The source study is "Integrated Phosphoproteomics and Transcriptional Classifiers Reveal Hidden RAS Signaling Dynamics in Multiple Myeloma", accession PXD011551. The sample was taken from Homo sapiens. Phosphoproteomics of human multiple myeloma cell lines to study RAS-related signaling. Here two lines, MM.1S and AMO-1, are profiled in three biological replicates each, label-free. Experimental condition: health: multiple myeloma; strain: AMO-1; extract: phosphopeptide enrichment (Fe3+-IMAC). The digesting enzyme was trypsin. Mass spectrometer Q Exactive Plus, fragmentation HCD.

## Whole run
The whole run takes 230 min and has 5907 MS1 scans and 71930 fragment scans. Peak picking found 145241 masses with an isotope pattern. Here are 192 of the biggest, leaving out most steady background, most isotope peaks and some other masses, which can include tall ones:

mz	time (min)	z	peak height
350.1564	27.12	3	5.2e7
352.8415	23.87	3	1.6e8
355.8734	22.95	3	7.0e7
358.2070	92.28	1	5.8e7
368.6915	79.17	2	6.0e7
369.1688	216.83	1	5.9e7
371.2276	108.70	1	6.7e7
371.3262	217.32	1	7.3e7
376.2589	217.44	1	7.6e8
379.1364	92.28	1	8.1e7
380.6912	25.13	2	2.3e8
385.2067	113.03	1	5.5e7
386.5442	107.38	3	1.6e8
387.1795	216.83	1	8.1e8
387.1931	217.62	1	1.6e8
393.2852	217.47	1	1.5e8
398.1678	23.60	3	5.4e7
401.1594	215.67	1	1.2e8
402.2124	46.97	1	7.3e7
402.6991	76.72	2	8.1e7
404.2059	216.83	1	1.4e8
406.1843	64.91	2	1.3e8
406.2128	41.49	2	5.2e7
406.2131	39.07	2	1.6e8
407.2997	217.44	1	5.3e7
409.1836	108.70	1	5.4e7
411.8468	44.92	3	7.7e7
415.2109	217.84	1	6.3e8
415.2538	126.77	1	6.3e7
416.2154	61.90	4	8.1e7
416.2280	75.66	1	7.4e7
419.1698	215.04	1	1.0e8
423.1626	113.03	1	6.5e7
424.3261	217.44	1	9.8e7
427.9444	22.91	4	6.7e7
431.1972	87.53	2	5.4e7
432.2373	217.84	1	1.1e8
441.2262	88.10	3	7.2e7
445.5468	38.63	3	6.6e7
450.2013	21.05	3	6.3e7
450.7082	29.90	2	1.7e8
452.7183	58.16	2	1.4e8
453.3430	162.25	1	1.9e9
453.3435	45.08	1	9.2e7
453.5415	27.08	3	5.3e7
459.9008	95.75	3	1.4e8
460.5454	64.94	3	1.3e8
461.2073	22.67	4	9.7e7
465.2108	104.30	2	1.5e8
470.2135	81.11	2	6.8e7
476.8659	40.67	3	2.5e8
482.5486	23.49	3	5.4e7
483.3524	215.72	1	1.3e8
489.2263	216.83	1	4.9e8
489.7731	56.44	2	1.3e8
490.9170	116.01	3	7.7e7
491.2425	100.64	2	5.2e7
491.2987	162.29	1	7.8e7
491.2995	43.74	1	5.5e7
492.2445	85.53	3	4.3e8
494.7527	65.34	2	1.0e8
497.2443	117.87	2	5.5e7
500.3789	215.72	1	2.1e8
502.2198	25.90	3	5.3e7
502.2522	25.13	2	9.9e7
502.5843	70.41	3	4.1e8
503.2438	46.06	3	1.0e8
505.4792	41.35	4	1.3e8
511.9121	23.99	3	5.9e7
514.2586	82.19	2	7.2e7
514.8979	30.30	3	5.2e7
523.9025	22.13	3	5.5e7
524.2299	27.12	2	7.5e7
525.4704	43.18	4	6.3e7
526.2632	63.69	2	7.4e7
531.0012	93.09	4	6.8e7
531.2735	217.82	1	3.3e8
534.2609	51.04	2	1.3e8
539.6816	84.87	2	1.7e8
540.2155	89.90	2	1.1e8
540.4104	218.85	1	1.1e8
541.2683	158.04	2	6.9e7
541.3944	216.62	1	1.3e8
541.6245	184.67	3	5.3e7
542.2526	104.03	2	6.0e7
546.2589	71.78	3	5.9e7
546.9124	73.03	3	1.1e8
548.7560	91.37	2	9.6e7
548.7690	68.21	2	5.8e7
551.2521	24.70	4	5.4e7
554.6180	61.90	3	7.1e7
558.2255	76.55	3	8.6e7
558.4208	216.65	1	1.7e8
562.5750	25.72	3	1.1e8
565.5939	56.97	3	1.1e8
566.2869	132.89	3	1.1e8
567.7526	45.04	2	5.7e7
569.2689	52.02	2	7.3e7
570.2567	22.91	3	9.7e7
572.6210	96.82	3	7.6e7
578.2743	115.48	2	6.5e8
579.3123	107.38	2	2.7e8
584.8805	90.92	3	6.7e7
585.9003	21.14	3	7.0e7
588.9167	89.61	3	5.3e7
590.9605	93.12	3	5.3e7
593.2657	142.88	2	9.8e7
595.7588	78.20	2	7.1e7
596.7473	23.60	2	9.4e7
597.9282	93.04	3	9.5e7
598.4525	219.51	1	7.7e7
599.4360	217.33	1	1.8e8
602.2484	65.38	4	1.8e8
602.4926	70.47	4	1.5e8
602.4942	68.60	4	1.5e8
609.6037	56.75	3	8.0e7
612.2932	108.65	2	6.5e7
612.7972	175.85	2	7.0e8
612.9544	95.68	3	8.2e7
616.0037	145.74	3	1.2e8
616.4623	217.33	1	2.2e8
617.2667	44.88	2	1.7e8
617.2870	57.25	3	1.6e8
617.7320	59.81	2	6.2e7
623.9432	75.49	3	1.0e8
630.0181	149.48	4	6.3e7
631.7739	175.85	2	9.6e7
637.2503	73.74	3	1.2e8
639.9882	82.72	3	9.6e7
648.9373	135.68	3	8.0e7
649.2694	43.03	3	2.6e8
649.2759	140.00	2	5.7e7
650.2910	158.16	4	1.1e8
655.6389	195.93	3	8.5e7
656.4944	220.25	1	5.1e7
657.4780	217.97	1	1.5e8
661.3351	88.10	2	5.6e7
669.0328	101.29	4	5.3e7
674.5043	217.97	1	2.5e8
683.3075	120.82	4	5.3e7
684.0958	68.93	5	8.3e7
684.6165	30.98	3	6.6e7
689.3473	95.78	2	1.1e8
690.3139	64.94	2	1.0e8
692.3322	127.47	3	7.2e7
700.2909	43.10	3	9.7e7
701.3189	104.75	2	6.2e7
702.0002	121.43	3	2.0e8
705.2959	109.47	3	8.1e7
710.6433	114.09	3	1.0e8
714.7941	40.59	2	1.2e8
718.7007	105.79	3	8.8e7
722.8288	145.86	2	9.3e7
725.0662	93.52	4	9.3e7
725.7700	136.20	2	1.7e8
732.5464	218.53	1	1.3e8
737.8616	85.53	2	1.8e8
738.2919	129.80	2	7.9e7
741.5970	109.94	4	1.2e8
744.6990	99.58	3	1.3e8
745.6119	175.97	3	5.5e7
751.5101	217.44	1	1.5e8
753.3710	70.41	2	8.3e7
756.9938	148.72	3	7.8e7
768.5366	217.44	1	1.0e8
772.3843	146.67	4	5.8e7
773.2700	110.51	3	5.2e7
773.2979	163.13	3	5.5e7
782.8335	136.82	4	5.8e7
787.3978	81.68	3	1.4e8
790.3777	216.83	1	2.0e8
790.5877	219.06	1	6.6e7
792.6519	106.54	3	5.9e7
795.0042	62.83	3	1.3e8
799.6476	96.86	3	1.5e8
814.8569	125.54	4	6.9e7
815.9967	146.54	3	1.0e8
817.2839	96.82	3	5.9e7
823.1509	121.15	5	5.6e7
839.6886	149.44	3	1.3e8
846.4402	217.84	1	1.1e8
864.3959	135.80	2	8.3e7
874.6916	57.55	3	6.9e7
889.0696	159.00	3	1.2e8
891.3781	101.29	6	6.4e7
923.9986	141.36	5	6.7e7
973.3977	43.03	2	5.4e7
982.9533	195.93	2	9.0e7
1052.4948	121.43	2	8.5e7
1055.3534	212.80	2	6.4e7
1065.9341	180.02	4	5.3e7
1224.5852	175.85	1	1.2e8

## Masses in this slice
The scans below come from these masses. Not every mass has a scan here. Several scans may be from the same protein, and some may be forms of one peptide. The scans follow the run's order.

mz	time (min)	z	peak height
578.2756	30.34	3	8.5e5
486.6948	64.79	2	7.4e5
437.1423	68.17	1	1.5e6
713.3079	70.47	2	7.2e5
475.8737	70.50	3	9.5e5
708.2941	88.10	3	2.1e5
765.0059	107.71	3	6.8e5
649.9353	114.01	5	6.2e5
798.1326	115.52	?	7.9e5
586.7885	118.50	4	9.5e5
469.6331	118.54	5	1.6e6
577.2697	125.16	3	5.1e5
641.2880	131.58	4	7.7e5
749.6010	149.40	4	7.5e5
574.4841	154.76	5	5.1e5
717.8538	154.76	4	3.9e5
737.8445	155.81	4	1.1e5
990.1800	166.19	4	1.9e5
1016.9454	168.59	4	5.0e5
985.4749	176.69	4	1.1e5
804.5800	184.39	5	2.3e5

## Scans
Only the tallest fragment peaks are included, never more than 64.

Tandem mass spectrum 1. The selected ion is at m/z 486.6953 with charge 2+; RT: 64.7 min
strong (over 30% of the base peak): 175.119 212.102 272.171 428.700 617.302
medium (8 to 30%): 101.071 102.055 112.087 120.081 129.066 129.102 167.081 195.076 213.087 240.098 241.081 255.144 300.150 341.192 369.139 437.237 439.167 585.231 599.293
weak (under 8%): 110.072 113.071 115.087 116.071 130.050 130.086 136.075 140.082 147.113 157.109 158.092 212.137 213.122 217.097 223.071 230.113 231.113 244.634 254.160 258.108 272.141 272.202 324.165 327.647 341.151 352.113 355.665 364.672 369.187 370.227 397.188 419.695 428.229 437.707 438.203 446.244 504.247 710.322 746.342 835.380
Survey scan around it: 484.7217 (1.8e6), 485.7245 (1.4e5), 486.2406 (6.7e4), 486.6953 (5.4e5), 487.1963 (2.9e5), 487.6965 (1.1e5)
Possible sequences:
  QEEFS[Phospho]PR	almost certain, 99%
Source protein: Nuclear receptor corepressor 1 (NCOR1, O75376)
Peak identities: 101.071 [a1] | 102.055 [imm. E] | 112.087 [imm. R-NH3] | 120.081 [imm. F] | 157.109 [y1-H2O] | 158.092 [y1-NH3] | 175.119 [y1] | 230.113 [a2] | 240.098 [b2-H2O] | 241.081 [b2-NH3] | 244.634 [y4-H3PO4^2] | 254.160 [y2-H2O] | 255.144 [y2-NH3] | 258.108 [b2] | 272.171 [y2] | 341.192 [y3-H3PO4] | 369.139 [b3-H2O] | 437.707 [precursor-H3PO4^2] | 439.167 [y3] | 617.302 [y5-H3PO4] | 746.342 [y6-H3PO4]

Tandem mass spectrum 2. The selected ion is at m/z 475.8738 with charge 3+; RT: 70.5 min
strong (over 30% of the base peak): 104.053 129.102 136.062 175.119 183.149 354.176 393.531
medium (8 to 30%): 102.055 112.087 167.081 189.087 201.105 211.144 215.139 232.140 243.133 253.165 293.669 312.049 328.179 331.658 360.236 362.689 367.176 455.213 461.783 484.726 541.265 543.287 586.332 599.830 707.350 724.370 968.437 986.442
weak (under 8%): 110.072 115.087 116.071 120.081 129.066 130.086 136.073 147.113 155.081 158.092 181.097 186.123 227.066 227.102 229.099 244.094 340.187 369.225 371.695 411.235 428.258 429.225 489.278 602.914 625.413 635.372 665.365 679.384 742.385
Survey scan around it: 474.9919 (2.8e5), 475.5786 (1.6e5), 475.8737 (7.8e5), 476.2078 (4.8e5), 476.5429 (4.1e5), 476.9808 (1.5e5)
Possible sequences:
  MPIEDSS[Phospho]PEKGR	highly likely, 95%
Source protein: Nuclear receptor corepressor 1 (NCOR1, O75376)
Peak identities: 102.055 [imm. E] | 104.053 [imm. M] | 112.087 [imm. R-NH3] | 158.092 [y1-NH3] | 175.119 [y1] | 201.105 [a2] | 229.099 [b2] | 232.140 [y2] | 293.669 [y5^2] | 328.179 [y6-H3PO4^2] | 340.187 [internal PIE] | 360.236 [y3] | 371.695 [y7-H3PO4^2] | 455.213 [internal PIED] | 489.278 [y4] | 586.332 [y5] | 742.385 [y7-H3PO4] | 986.442 [y9-H3PO4]

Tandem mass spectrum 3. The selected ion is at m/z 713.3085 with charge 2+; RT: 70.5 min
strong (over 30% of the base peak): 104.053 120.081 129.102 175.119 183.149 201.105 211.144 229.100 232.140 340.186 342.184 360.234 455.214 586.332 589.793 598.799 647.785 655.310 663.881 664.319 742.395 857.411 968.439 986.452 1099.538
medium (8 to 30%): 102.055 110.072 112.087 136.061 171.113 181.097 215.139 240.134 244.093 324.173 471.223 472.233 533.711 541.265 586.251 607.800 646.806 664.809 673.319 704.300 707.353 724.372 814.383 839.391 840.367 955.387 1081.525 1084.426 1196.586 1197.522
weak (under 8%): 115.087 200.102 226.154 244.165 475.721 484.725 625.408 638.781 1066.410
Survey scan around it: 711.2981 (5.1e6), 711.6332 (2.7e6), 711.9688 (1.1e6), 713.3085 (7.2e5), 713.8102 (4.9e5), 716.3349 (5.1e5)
The same neutral mass as scan 2, at another charge and at about the same time. Recurring here: scan 2's b2, y1, y2, y3 and y5.
Possible sequences:
  MPIEDSS[Phospho]PEKGR	highly likely, 90%
  MPIEDS[Phospho]SPEKGR	less likely, 5%
The peaks do not settle the modification site.
Source protein: Nuclear receptor corepressor 1 (NCOR1, O75376)
Peak identities (first sequence): 102.055 [imm. E] | 104.053 [imm. M] | 112.087 [imm. R-NH3] | 175.119 [y1] | 183.149 [internal PI-CO] | 201.105 [a2] | 211.144 [internal PI] | 229.100 [b2] | 232.140 [y2] | 324.173 [b3-H2O] | 340.186 [internal PIE] | 342.184 [b3] | 360.234 [y3] | 455.214 [internal PIED] | 471.223 [b4] | 533.711 [y9-H2O^2] | 586.251 [b5] | 586.332 [y5] | 598.799 [y11-H3PO4^2] | 638.781 [y11-H2O^2] | 647.785 [y11^2] | 664.319 [precursor-H3PO4^2] | 704.300 [precursor-H2O^2] | 840.367 [y7] | 857.411 [y8-H3PO4] | 955.387 [y8] | 986.452 [y9-H3PO4] | 1066.410 [y9-H2O] | 1084.426 [y9] | 1099.538 [y10-H3PO4] | 1196.586 [y11-H3PO4] | 1197.522 [y10]

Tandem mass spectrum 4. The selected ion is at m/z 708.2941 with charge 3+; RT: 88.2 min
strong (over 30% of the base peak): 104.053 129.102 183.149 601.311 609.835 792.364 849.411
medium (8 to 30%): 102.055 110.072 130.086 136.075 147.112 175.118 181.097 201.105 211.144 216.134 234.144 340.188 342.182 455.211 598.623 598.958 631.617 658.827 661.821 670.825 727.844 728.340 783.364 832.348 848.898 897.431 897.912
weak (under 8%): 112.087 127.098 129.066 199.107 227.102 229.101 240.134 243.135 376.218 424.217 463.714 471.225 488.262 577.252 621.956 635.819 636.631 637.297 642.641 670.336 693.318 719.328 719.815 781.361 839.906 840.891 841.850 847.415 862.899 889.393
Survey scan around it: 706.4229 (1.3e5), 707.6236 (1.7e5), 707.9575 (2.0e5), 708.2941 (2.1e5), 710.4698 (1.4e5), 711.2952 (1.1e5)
Possible sequences:
  MPIEDS[Phospho]S[Phospho]PEKGREEAASK isolated at M+2	almost certain, 99%
Source protein: Nuclear receptor corepressor 1 (NCOR1, O75376)
Peak identities: 102.055 [imm. E] | 104.053 [imm. M] | 112.087 [imm. R-NH3] | 129.102 [y1-H2O] | 130.086 [y1-NH3] | 147.112 [y1] | 201.105 [a2] | 216.134 [y2-H2O] | 229.101 [b2] | 234.144 [y2] | 340.188 [internal PIE] | 342.182 [b3] | 376.218 [y4] | 424.217 [y8^2] | 455.211 [internal PIED] | 471.225 [b4] | 488.262 [y9^2] | 601.311 [y11^2] | 635.819 [y12-H3PO4^2] | 719.328 [y13-H3PO4^2] | 847.415 [y8]

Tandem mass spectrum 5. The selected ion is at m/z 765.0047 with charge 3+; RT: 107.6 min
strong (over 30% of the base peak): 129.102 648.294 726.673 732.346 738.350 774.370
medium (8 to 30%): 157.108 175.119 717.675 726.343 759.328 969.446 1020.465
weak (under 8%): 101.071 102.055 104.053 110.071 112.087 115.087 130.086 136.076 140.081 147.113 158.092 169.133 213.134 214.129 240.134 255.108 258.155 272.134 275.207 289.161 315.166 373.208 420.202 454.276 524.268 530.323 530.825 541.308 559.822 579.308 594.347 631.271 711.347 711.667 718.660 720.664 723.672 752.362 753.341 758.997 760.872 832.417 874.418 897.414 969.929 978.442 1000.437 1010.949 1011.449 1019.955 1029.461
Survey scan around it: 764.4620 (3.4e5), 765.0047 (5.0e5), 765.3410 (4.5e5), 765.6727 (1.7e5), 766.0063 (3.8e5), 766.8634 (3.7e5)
Possible sequences:
  RTPVSYQNTMSRGS[Phospho]PMMNR	almost certain, 98%
Source protein: Nuclear receptor corepressor 1 (NCOR1, O75376)
Peak identities: 101.071 [imm. Q] | 104.053 [imm. M] | 112.087 [imm. R-NH3] | 136.076 [imm. Y] | 157.108 [y1-H2O] | 158.092 [y1-NH3] | 175.119 [y1] | 214.129 [internal RG] | 258.155 [b2] | 272.134 [y2-NH3] | 289.161 [y2] | 420.202 [y3] | 454.276 [b4] | 524.268 [b9^2] | 541.308 [b5] | 631.271 [y5-NH3] | 648.294 [y5] | 711.347 [b12^2] | 732.346 [precursor-H3PO4^3] | 758.997 [precursor-H2O^3] | 759.328 [precursor-NH3^3] | 774.370 [b14-H3PO4^2] | 969.446 [y17-H3PO4^2] | 1019.955 [y18-H3PO4^2] | 1020.465 [y18-H3PO4^2+i]

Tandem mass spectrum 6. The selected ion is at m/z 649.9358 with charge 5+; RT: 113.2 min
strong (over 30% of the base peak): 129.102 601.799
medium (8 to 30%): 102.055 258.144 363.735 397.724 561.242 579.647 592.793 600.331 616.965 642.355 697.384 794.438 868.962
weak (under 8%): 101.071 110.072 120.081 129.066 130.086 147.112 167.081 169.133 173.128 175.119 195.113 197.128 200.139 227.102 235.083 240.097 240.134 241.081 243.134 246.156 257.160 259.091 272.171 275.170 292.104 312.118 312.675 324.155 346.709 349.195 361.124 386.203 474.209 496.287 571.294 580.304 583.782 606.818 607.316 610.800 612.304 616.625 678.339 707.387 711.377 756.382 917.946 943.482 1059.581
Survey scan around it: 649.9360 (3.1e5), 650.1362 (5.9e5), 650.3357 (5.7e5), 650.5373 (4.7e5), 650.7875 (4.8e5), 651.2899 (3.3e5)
Possible sequences:
  KKQQQLEEEAAKPPEPEKPVS[Phospho]PPPVEQK	highly likely, 90%
Source protein: Nuclear receptor corepressor 1 (NCOR1, O75376)
Peak identities: 101.071 [imm. Q] | 102.055 [imm. E] | 129.102 [b2^2] | 130.086 [y1-NH3] | 147.112 [y1] | 257.160 [b4^2] | 258.144 [y2-NH3] | 275.170 [y2] | 312.675 [b5-NH3^2] | 324.155 [internal PPE] | 349.195 [y6^2] | 386.203 [y3-H2O] | 397.724 [y7^2] | 496.287 [b4-NH3] | 571.294 [b9^2] | 600.331 [y5] | 606.818 [b10^2] | 607.316 [b10^2+i] | 612.304 [y16^3] | 678.339 [internal PPEPEK] | 697.384 [y6] | 707.387 [y13-H3PO4^2] | 756.382 [y13^2] | 794.438 [y7] | 868.962 [y16-H3PO4^2] | 917.946 [y16^2] | 1059.581 [y10-H3PO4]

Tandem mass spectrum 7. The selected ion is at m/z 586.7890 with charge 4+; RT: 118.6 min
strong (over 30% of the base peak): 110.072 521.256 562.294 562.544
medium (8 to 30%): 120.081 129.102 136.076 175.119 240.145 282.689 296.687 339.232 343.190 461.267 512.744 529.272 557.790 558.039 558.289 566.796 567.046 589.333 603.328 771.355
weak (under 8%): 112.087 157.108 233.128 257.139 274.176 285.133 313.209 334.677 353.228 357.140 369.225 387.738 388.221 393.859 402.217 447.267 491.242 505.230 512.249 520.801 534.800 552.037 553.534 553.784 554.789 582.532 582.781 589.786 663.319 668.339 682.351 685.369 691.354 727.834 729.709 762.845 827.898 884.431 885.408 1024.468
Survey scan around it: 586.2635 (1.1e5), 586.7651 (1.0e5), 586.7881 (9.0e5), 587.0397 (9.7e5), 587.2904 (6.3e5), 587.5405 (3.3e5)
Possible sequences:
  RRPS[Phospho]LLSEFHPGSDRPQER	almost certain, 99%
Source protein: Nuclear receptor corepressor 1 (NCOR1, O75376)
Peak identities: 110.072 [imm. H] | 112.087 [imm. R-NH3] | 120.081 [imm. F] | 157.108 [b2^2] | 175.119 [y1] | 240.145 [b4-H3PO4^2] | 257.139 [internal FH-CO] | 285.133 [internal FH] | 296.687 [b5-H3PO4^2] | 313.209 [b2] | 334.677 [y5-NH3^2] | 343.190 [y5^2] | 353.228 [b6-H3PO4^2] | 357.140 [internal PGSD] | 402.217 [b6^2] | 461.267 [b8-H3PO4^2] | 512.249 [y4-NH3] | 512.744 [y9-NH3^2] | 521.256 [y9^2] | 529.272 [y4] | 534.800 [b9-H3PO4^2] | 562.294 [precursor-H3PO4^4] | 562.544 [precursor-H3PO4^4+i] | 582.532 [precursor-NH3^4] | 582.781 [precursor-NH3^4+i] | 589.786 [y10^2] | 603.328 [b10-H3PO4^2] | 663.319 [y11^2] | 685.369 [y5] | 727.834 [y12^2] | 762.845 [y13-NH3^2] | 771.355 [y13^2] | 827.898 [y14^2]

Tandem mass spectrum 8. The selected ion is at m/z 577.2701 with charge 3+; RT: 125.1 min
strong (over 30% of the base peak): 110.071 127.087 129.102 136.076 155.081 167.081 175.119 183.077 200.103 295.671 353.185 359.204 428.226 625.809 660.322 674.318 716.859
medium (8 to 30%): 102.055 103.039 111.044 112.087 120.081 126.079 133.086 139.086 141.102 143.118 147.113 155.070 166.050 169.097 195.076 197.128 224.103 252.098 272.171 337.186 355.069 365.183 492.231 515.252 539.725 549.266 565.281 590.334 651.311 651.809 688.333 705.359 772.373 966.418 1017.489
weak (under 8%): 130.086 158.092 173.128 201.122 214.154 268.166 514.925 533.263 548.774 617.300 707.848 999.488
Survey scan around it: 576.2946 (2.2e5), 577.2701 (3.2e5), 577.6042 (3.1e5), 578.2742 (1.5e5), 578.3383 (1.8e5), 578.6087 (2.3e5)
Possible sequences:
  AQLS[Phospho]PGIYDDTSARR	almost certain, 99%
Source protein: Nuclear receptor corepressor 1 (NCOR1, O75376)
Peak identities: 112.087 [imm. R-NH3] | 136.076 [imm. Y] | 158.092 [y1-NH3] | 175.119 [y1] | 183.077 [b2-NH3] | 200.103 [b2] | 268.166 [internal PGI] | 295.671 [y5^2] | 353.185 [y6^2] | 492.231 [y8^2] | 548.774 [y9^2] | 590.334 [y5] | 617.300 [y11-NH3^2] | 625.809 [y11^2] | 660.322 [y12-H3PO4^2] | 688.333 [y6-NH3] | 705.359 [y6] | 716.859 [y13-H3PO4^2] | 966.418 [y8-NH3]

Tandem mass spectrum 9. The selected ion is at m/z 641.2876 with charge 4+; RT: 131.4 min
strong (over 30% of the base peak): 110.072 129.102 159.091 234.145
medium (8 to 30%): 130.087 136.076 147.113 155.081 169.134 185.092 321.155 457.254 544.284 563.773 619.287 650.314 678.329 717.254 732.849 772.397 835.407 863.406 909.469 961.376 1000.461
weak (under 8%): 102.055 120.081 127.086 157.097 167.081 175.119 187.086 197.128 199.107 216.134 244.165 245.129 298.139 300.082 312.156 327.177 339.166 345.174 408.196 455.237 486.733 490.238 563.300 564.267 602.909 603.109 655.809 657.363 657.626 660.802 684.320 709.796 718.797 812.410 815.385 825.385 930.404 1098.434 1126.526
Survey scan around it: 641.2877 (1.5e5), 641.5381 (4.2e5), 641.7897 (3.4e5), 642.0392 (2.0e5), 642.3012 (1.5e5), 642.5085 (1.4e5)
Possible sequences:
  RTS[Phospho]YEPFHPGPSPVDHDSLESK	more likely than not, 65%
  RT[Phospho]SYEPFHPGPSPVDHDSLESK	less likely, 35%
The peaks do not settle the modification site.
Source protein: Nuclear receptor corepressor 1 (NCOR1, O75376)
Peak identities (first sequence): 102.055 [imm. E] | 110.072 [imm. H] | 120.081 [imm. F] | 127.086 [internal PG-CO] | 129.102 [y1-H2O] | 130.087 [y1-NH3] | 136.076 [imm. Y] | 147.113 [y1] | 155.081 [internal PG] | 157.097 [internal PS-CO] | 167.081 [internal PS-H2O] | 169.134 [internal PV-CO] | 185.092 [internal PS] | 197.128 [internal PV] | 216.134 [y2-H2O] | 234.145 [y2] | 245.129 [internal PF] | 312.156 [internal PVD] | 327.177 [b3-H3PO4] | 339.166 [internal PGPS] | 345.174 [y3-H2O] | 408.196 [y7^2] | 490.238 [b4-H3PO4] | 563.300 [y5] | 563.773 [y10^2] | 619.287 [b5-H3PO4] | 655.809 [y12^2] | 678.329 [y6] | 684.320 [y13^2] | 709.796 [b12-H2O^2] | 717.254 [b5] | 718.797 [b12^2] | 732.849 [y14^2] | 815.385 [y7] | 825.385 [b15-H3PO4^2] | 863.406 [b7-H3PO4] | 930.404 [y8] | 961.376 [b7] | 1000.461 [b8-H3PO4] | 1098.434 [b8] | 1126.526 [y10]

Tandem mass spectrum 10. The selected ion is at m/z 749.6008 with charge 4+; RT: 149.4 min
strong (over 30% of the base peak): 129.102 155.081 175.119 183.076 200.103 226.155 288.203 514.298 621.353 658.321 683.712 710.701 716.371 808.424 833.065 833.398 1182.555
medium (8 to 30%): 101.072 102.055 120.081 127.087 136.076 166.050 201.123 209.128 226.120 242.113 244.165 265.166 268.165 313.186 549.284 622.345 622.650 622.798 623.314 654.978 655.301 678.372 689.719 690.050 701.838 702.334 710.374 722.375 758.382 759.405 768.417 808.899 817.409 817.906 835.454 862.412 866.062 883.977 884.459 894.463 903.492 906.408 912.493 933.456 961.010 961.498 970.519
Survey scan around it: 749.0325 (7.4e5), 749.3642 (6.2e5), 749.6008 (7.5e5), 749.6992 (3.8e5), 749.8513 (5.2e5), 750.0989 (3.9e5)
Possible sequences:
  AQLS[Phospho]PGIYDDTSARRTPVSYQNTMSR isolated at M+1	less likely, 20%
  AQLSPGIY[Phospho]DDTSARRTPVSYQNTMSR isolated at M+1	less likely, 15%
  AQLSPGIYDDTSARRT[Phospho]PVSYQNTMSR isolated at M+1	less likely, 10%
  AQLSPGIYDDTS[Phospho]ARRTPVSYQNTMSR isolated at M+1	less likely, 5%
The peaks do not settle the modification site.
Source protein: Nuclear receptor corepressor 1 (NCOR1, O75376), if the peptide is right
Peak identities (first sequence): 101.072 [imm. Q] | 136.076 [imm. Y] | 175.119 [y1] | 183.076 [b2-NH3] | 200.103 [b2] | 313.186 [b3] | 1182.555 [y10]

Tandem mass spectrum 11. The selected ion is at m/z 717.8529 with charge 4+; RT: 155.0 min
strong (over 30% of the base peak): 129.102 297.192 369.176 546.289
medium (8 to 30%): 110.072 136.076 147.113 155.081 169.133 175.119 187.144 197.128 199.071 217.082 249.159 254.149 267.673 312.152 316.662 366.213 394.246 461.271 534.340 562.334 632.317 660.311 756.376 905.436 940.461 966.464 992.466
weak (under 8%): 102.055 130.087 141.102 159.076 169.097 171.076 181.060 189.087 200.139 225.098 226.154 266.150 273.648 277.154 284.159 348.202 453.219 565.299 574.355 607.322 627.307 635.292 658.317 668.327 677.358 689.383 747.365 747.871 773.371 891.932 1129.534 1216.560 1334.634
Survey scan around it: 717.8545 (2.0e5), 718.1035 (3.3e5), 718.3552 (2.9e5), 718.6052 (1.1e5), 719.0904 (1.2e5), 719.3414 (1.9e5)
Possible sequences:
  ESIPAKS[Phospho]PVPGVDPVVSHSPFDPHHR	highly likely, 85%
Source protein: Nuclear receptor corepressor 1 (NCOR1, O75376)
Peak identities: 102.055 [a1] | 110.072 [imm. H] | 175.119 [y1] | 189.087 [a2] | 199.071 [b2-H2O] | 217.082 [b2] | 254.149 [internal VPG] | 273.648 [y4^2] | 297.192 [internal PAK] | 312.152 [b3-H2O] | 369.176 [internal PGVD] | 453.219 [y7^2] | 546.289 [y4] | 565.299 [internal PVPGVD] | 607.322 [internal PVVSHS] | 627.307 [y17^3] | 658.317 [y11^2] | 660.311 [internal PAKS[Phospho]PV] | 747.365 [y13-H2O^2] | 747.871 [y13-H2O^2+i] | 756.376 [y13^2] | 891.932 [y16^2] | 905.436 [y7] | 940.461 [y17^2] | 992.466 [y8] | 1129.534 [y9] | 1216.560 [y10]

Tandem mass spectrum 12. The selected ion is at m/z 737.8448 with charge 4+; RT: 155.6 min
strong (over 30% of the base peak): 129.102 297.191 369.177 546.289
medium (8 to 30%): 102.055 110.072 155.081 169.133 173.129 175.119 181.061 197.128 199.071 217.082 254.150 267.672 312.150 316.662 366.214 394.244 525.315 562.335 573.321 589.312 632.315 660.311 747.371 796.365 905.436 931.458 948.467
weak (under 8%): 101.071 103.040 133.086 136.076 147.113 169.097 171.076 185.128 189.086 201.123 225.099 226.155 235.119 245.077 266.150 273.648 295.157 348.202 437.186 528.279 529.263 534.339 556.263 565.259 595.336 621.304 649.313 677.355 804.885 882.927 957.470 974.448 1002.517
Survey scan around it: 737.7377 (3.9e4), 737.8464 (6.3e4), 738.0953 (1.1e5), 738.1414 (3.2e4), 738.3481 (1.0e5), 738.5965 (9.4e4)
Relative to scan 11, this peptide measures about 79.97 Da heavier. The peaks in common include scan 11's b2, y1, y4, y4^2 and y7. Moved by the same mass, divided by the ion's charge: that scan's y13^2 to 796.365.
Possible sequences:
  ESIPAKS[Phospho]PVPGVDPVVSHS[Phospho]PFDPHHR	highly likely, 85%
Source protein: Nuclear receptor corepressor 1 (NCOR1, O75376)
Peak identities: 102.055 [a1] | 110.072 [imm. H] | 175.119 [y1] | 189.086 [a2] | 199.071 [b2-H2O] | 217.082 [b2] | 254.150 [internal VPG] | 273.648 [y4^2] | 297.191 [internal PAK] | 369.177 [internal PGVD] | 437.186 [b8-NH3^2] | 528.279 [y4-H2O] | 529.263 [y4-NH3] | 546.289 [y4] | 556.263 [y9-H3PO4^2] | 649.313 [y11-H3PO4^2] | 660.311 [internal PAKS[Phospho]PV] | 747.371 [y13-H3PO4^2] | 796.365 [y13^2] | 804.885 [y14-H3PO4^2] | 882.927 [y16-H3PO4^2] | 905.436 [y7] | 931.458 [y17-H3PO4^2]

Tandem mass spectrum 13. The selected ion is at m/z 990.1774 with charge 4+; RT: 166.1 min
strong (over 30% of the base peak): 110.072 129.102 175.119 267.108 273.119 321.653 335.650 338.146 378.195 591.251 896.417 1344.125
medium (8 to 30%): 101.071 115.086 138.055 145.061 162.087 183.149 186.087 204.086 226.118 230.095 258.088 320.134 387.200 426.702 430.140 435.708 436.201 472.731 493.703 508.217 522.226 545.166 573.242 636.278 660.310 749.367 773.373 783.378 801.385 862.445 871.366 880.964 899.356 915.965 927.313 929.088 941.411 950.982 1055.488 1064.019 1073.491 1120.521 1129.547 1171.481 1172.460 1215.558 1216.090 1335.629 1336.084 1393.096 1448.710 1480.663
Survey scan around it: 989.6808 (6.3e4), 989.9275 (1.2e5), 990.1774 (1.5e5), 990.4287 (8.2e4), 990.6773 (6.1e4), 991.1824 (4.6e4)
Possible sequences:
  HEAPSS[Phospho]PISGQPC[Carbamidomethyl]GDDQNAS[Phospho]PSKLSKEELIQSMDR isolated at M+2	highly likely, 85%
  HEAPSS[Phospho]PISGQPC[Carbamidomethyl]GDDQN[Deamidated]AS[Phospho]PSKLSKEELIQSMDR isolated at M+1	less likely, 5%
The 1 Da shift has two readings: isotope or deamidation.
Source protein: Nuclear receptor corepressor 1 (NCOR1, O75376)
Peak identities (first sequence): 101.071 [imm. Q] | 110.072 [imm. H] | 145.061 [internal SG] | 175.119 [y1] | 186.087 [internal GQ] | 226.118 [internal QP] | 230.095 [internal PC[Carbamidomethyl]-CO] | 258.088 [internal PC[Carbamidomethyl]] | 267.108 [b2] | 273.119 [y2-NH3] | 320.134 [b3-H2O] | 338.146 [b3] | 430.140 [internal PC[Carbamidomethyl]GD] | 493.703 [b9^2] | 508.217 [y4] | 522.226 [b5] | 545.166 [internal PC[Carbamidomethyl]GDD] | 591.251 [b6-H3PO4] | 636.278 [y5] | 749.367 [y6] | 801.385 [b8-H3PO4] | 862.445 [y7] | 871.366 [a8] | 880.964 [y15^2] | 899.356 [b8] | 929.088 [y24^3] | 950.982 [y17-H3PO4^2] | 1073.491 [b11-H3PO4] | 1120.521 [y9] | 1129.547 [y20-H3PO4^2] | 1171.481 [b11] | 1336.084 [y23-NH3^2] | 1344.125 [y24-H3PO4^2] | 1393.096 [y24^2]

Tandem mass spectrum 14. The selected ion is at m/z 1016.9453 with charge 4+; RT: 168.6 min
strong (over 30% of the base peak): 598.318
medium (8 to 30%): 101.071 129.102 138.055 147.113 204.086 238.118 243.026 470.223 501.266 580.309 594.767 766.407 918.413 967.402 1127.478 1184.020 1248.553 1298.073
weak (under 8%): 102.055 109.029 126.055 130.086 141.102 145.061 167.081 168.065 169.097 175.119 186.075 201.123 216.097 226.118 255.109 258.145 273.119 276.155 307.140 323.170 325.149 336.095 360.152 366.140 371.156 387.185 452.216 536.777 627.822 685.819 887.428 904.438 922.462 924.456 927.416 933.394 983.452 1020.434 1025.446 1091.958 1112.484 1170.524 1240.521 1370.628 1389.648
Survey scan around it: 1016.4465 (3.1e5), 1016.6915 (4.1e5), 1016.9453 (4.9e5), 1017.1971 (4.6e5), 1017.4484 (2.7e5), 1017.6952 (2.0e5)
Possible sequences:
  GSQSSDSSSSLSSHRYETPSDAIEVIS[Phospho]PASS[Phospho]PAPPQEK isolated at M+2	more likely than not, 75%
  GSQSSDSSSSLSSHRYETPSDAIEVIS[Phospho]PAS[Phospho]SPAPPQEK isolated at M+2	less likely, 10%
The peaks do not settle the modification site.
Source protein: Nuclear receptor corepressor 1 (NCOR1, O75376)
Peak identities (first sequence): 101.071 [imm. Q] | 102.055 [imm. E] | 129.102 [y1-H2O] | 130.086 [y1-NH3] | 141.102 [internal PA-CO] | 145.061 [b2] | 147.113 [y1] | 169.097 [internal PA] | 201.123 [internal SL] | 216.097 [internal SQ] | 226.118 [internal PQ] | 255.109 [b3-H2O] | 258.145 [y2-H2O] | 273.119 [b3] | 276.155 [y2] | 323.170 [internal PPQ] | 336.095 [internal S[Phospho]PA] | 360.152 [b4] | 371.156 [internal PSDA] | 387.185 [y3-NH3] | 452.216 [internal PPQE] | 501.266 [y4] | 580.309 [y5-H2O] | 594.767 [y11^2] | 598.318 [y5] | 685.819 [y13-H3PO4^2] | 766.407 [y7] | 922.462 [y9-H3PO4] | 1020.434 [y9] | 1025.446 [b20-H2O^2] | 1091.958 [b21^2] | 1127.478 [b22^2] | 1170.524 [y11-H2O] | 1184.020 [b23^2] | 1298.073 [b25^2] | 1370.628 [y13-H3PO4]

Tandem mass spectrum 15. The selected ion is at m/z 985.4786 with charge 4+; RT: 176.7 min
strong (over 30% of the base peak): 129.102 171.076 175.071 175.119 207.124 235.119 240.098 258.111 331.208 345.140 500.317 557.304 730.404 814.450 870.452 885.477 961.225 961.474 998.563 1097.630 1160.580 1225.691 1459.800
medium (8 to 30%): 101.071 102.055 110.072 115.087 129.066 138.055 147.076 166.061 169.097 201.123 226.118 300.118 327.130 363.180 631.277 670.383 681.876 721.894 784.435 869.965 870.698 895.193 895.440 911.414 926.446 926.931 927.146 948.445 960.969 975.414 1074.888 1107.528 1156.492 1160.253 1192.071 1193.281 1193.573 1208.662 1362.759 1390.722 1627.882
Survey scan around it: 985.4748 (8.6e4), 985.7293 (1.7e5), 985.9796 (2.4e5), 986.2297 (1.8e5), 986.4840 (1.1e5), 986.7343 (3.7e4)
Possible sequences:
  SSTS[Phospho]PC[Carbamidomethyl]GTSKSPNREWEVLQPAPHQVITNLPEGVR	about even, 40%
  SSTSPC[Carbamidomethyl]GTSKS[Phospho]PNREWEVLQPAPHQVITNLPEGVR	less likely, 15%
  SST[Phospho]SPC[Carbamidomethyl]GTSKSPNREWEVLQPAPHQVITNLPEGVR	less likely, 15%
  SSTSPC[Carbamidomethyl]GTS[Phospho]KSPNREWEVLQPAPHQVITNLPEGVR	less likely, 5%
The peaks do not settle the modification site.
Source protein: Nuclear receptor corepressor 1 (NCOR1, O75376), if the peptide is right
Peak identities (first sequence): 101.071 [imm. Q] | 102.055 [imm. E] | 110.072 [imm. H] | 147.076 [a2] | 169.097 [internal PA] | 175.071 [b2] | 175.119 [y1] | 207.124 [internal PH-CO] | 226.118 [internal QP] | 235.119 [internal PH] | 258.111 [b3-H2O] | 331.208 [y3] | 345.140 [b4-H3PO4] | 363.180 [internal PHQ] | 557.304 [y5] | 670.383 [y6] | 681.876 [y12^2] | 721.894 [y13-NH3^2] | 730.404 [y13^2] | 784.435 [y7] | 814.450 [y15^2] | 869.965 [y16-NH3^2] | 885.477 [y8] | 975.414 [b10-H3PO4] | 998.563 [y9] | 1097.630 [y10] | 1156.492 [b20^2] | 1208.662 [y11-NH3] | 1225.691 [y11] | 1362.759 [y12] | 1459.800 [y13] | 1627.882 [y15]

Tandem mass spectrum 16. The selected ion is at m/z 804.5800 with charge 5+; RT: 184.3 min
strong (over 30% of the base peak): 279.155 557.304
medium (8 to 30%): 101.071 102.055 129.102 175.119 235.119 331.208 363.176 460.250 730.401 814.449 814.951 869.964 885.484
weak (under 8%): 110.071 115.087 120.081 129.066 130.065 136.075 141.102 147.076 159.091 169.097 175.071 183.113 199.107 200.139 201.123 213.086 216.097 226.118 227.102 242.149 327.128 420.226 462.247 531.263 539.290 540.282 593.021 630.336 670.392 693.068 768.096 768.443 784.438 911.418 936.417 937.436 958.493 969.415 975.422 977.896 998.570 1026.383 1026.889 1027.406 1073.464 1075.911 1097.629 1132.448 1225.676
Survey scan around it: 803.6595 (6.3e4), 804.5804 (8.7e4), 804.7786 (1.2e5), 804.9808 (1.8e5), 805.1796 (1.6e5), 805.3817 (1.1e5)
Possible sequences:
  SSTS[Phospho]PC[Carbamidomethyl]GTSKS[Phospho]PNREWEVLQPAPHQVITNLPEGVR	about even, 60%
  SSTSPC[Carbamidomethyl]GTS[Phospho]KS[Phospho]PNREWEVLQPAPHQVITNLPEGVR	less likely, 10%
  SST[Phospho]SPC[Carbamidomethyl]GTSKS[Phospho]PNREWEVLQPAPHQVITNLPEGVR	less likely, 5%
The peaks do not settle the modification site.
Source protein: Nuclear receptor corepressor 1 (NCOR1, O75376), if the peptide is right
Peak identities (first sequence): 101.071 [imm. Q] | 102.055 [imm. E] | 110.071 [imm. H] | 141.102 [internal PA-CO] | 147.076 [a2] | 159.091 [imm. W] | 169.097 [internal PA] | 175.071 [b2] | 175.119 [y1] | 199.107 [internal PE-CO] | 216.097 [internal TN] | 226.118 [internal QP] | 227.102 [internal PE] | 235.119 [internal PH] | 242.149 [internal LQ] | 279.155 [y5^2] | 331.208 [y3] | 363.176 [internal PHQ] | 460.250 [y4] | 462.247 [internal PHQV] | 531.263 [internal PAPHQ] | 539.290 [y5-H2O] | 540.282 [y5-NH3] | 557.304 [y5] | 630.336 [internal PAPHQV] | 670.392 [y6] | 730.401 [y13^2] | 784.438 [y7] | 814.449 [y15^2] | 814.951 [y15^2+i] | 869.964 [y16-NH3^2] | 885.484 [y8] | 975.422 [b10-H3PO4] | 998.570 [y9] | 1026.383 [b17^2] | 1026.889 [b17^2+i] | 1075.911 [b18^2] | 1097.629 [y10] | 1132.448 [b19^2] | 1225.676 [y11]

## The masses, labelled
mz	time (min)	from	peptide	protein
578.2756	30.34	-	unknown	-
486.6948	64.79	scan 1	QEEFS[Phospho]PR	NCOR1
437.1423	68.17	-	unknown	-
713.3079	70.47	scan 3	MPIEDSS[Phospho]PEKGR (site uncertain)	NCOR1
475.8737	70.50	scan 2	MPIEDSS[Phospho]PEKGR	NCOR1
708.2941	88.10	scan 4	MPIEDS[Phospho]S[Phospho]PEKGREEAASK isolated at M+2	NCOR1
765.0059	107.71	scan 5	RTPVSYQNTMSRGS[Phospho]PMMNR	NCOR1
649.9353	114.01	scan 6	KKQQQLEEEAAKPPEPEKPVS[Phospho]PPPVEQK	NCOR1
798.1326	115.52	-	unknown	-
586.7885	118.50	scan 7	RRPS[Phospho]LLSEFHPGSDRPQER	NCOR1
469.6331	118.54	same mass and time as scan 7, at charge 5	RRPS[Phospho]LLSEFHPGSDRPQER	NCOR1
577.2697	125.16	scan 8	AQLS[Phospho]PGIYDDTSARR	NCOR1
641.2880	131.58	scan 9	RTS[Phospho]YEPFHPGPSPVDHDSLESK (site uncertain)	NCOR1
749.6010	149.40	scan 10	AQLS[Phospho]PGIYDDTSARRTPVSYQNTMSR isolated at M+1 (only a guess)	NCOR1, if the peptide is right
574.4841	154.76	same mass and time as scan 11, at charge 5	ESIPAKS[Phospho]PVPGVDPVVSHSPFDPHHR	NCOR1
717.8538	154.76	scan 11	ESIPAKS[Phospho]PVPGVDPVVSHSPFDPHHR	NCOR1
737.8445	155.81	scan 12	ESIPAKS[Phospho]PVPGVDPVVSHS[Phospho]PFDPHHR	NCOR1
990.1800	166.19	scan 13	HEAPSS[Phospho]PISGQPC[Carbamidomethyl]GDDQNAS[Phospho]PSKLSKEELIQSMDR isolated at M+2	NCOR1
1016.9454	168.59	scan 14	GSQSSDSSSSLSSHRYETPSDAIEVIS[Phospho]PASS[Phospho]PAPPQEK isolated at M+2 (site uncertain)	NCOR1
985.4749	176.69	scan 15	SSTS[Phospho]PC[Carbamidomethyl]GTSKSPNREWEVLQPAPHQVITNLPEGVR (only a guess)	NCOR1, if the peptide is right
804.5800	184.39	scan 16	SSTS[Phospho]PC[Carbamidomethyl]GTSKS[Phospho]PNREWEVLQPAPHQVITNLPEGVR (uncertain)	NCOR1, if the peptide is right

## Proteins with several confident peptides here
- Scans 1, 2, 3, 4, 5, 6, 7, 8, 9, 11, 12, 13 and 14: 11 peptides of Nuclear receptor corepressor 1 (NCOR1, O75376). These scans cover residues 67-107, 153-187, 204-231, 1107-1113, 1190-1207, 1469-1501, 1527-1552 and 1951-1988 of its 2440 residues. Scans 10, 15 and 16 may belong here too.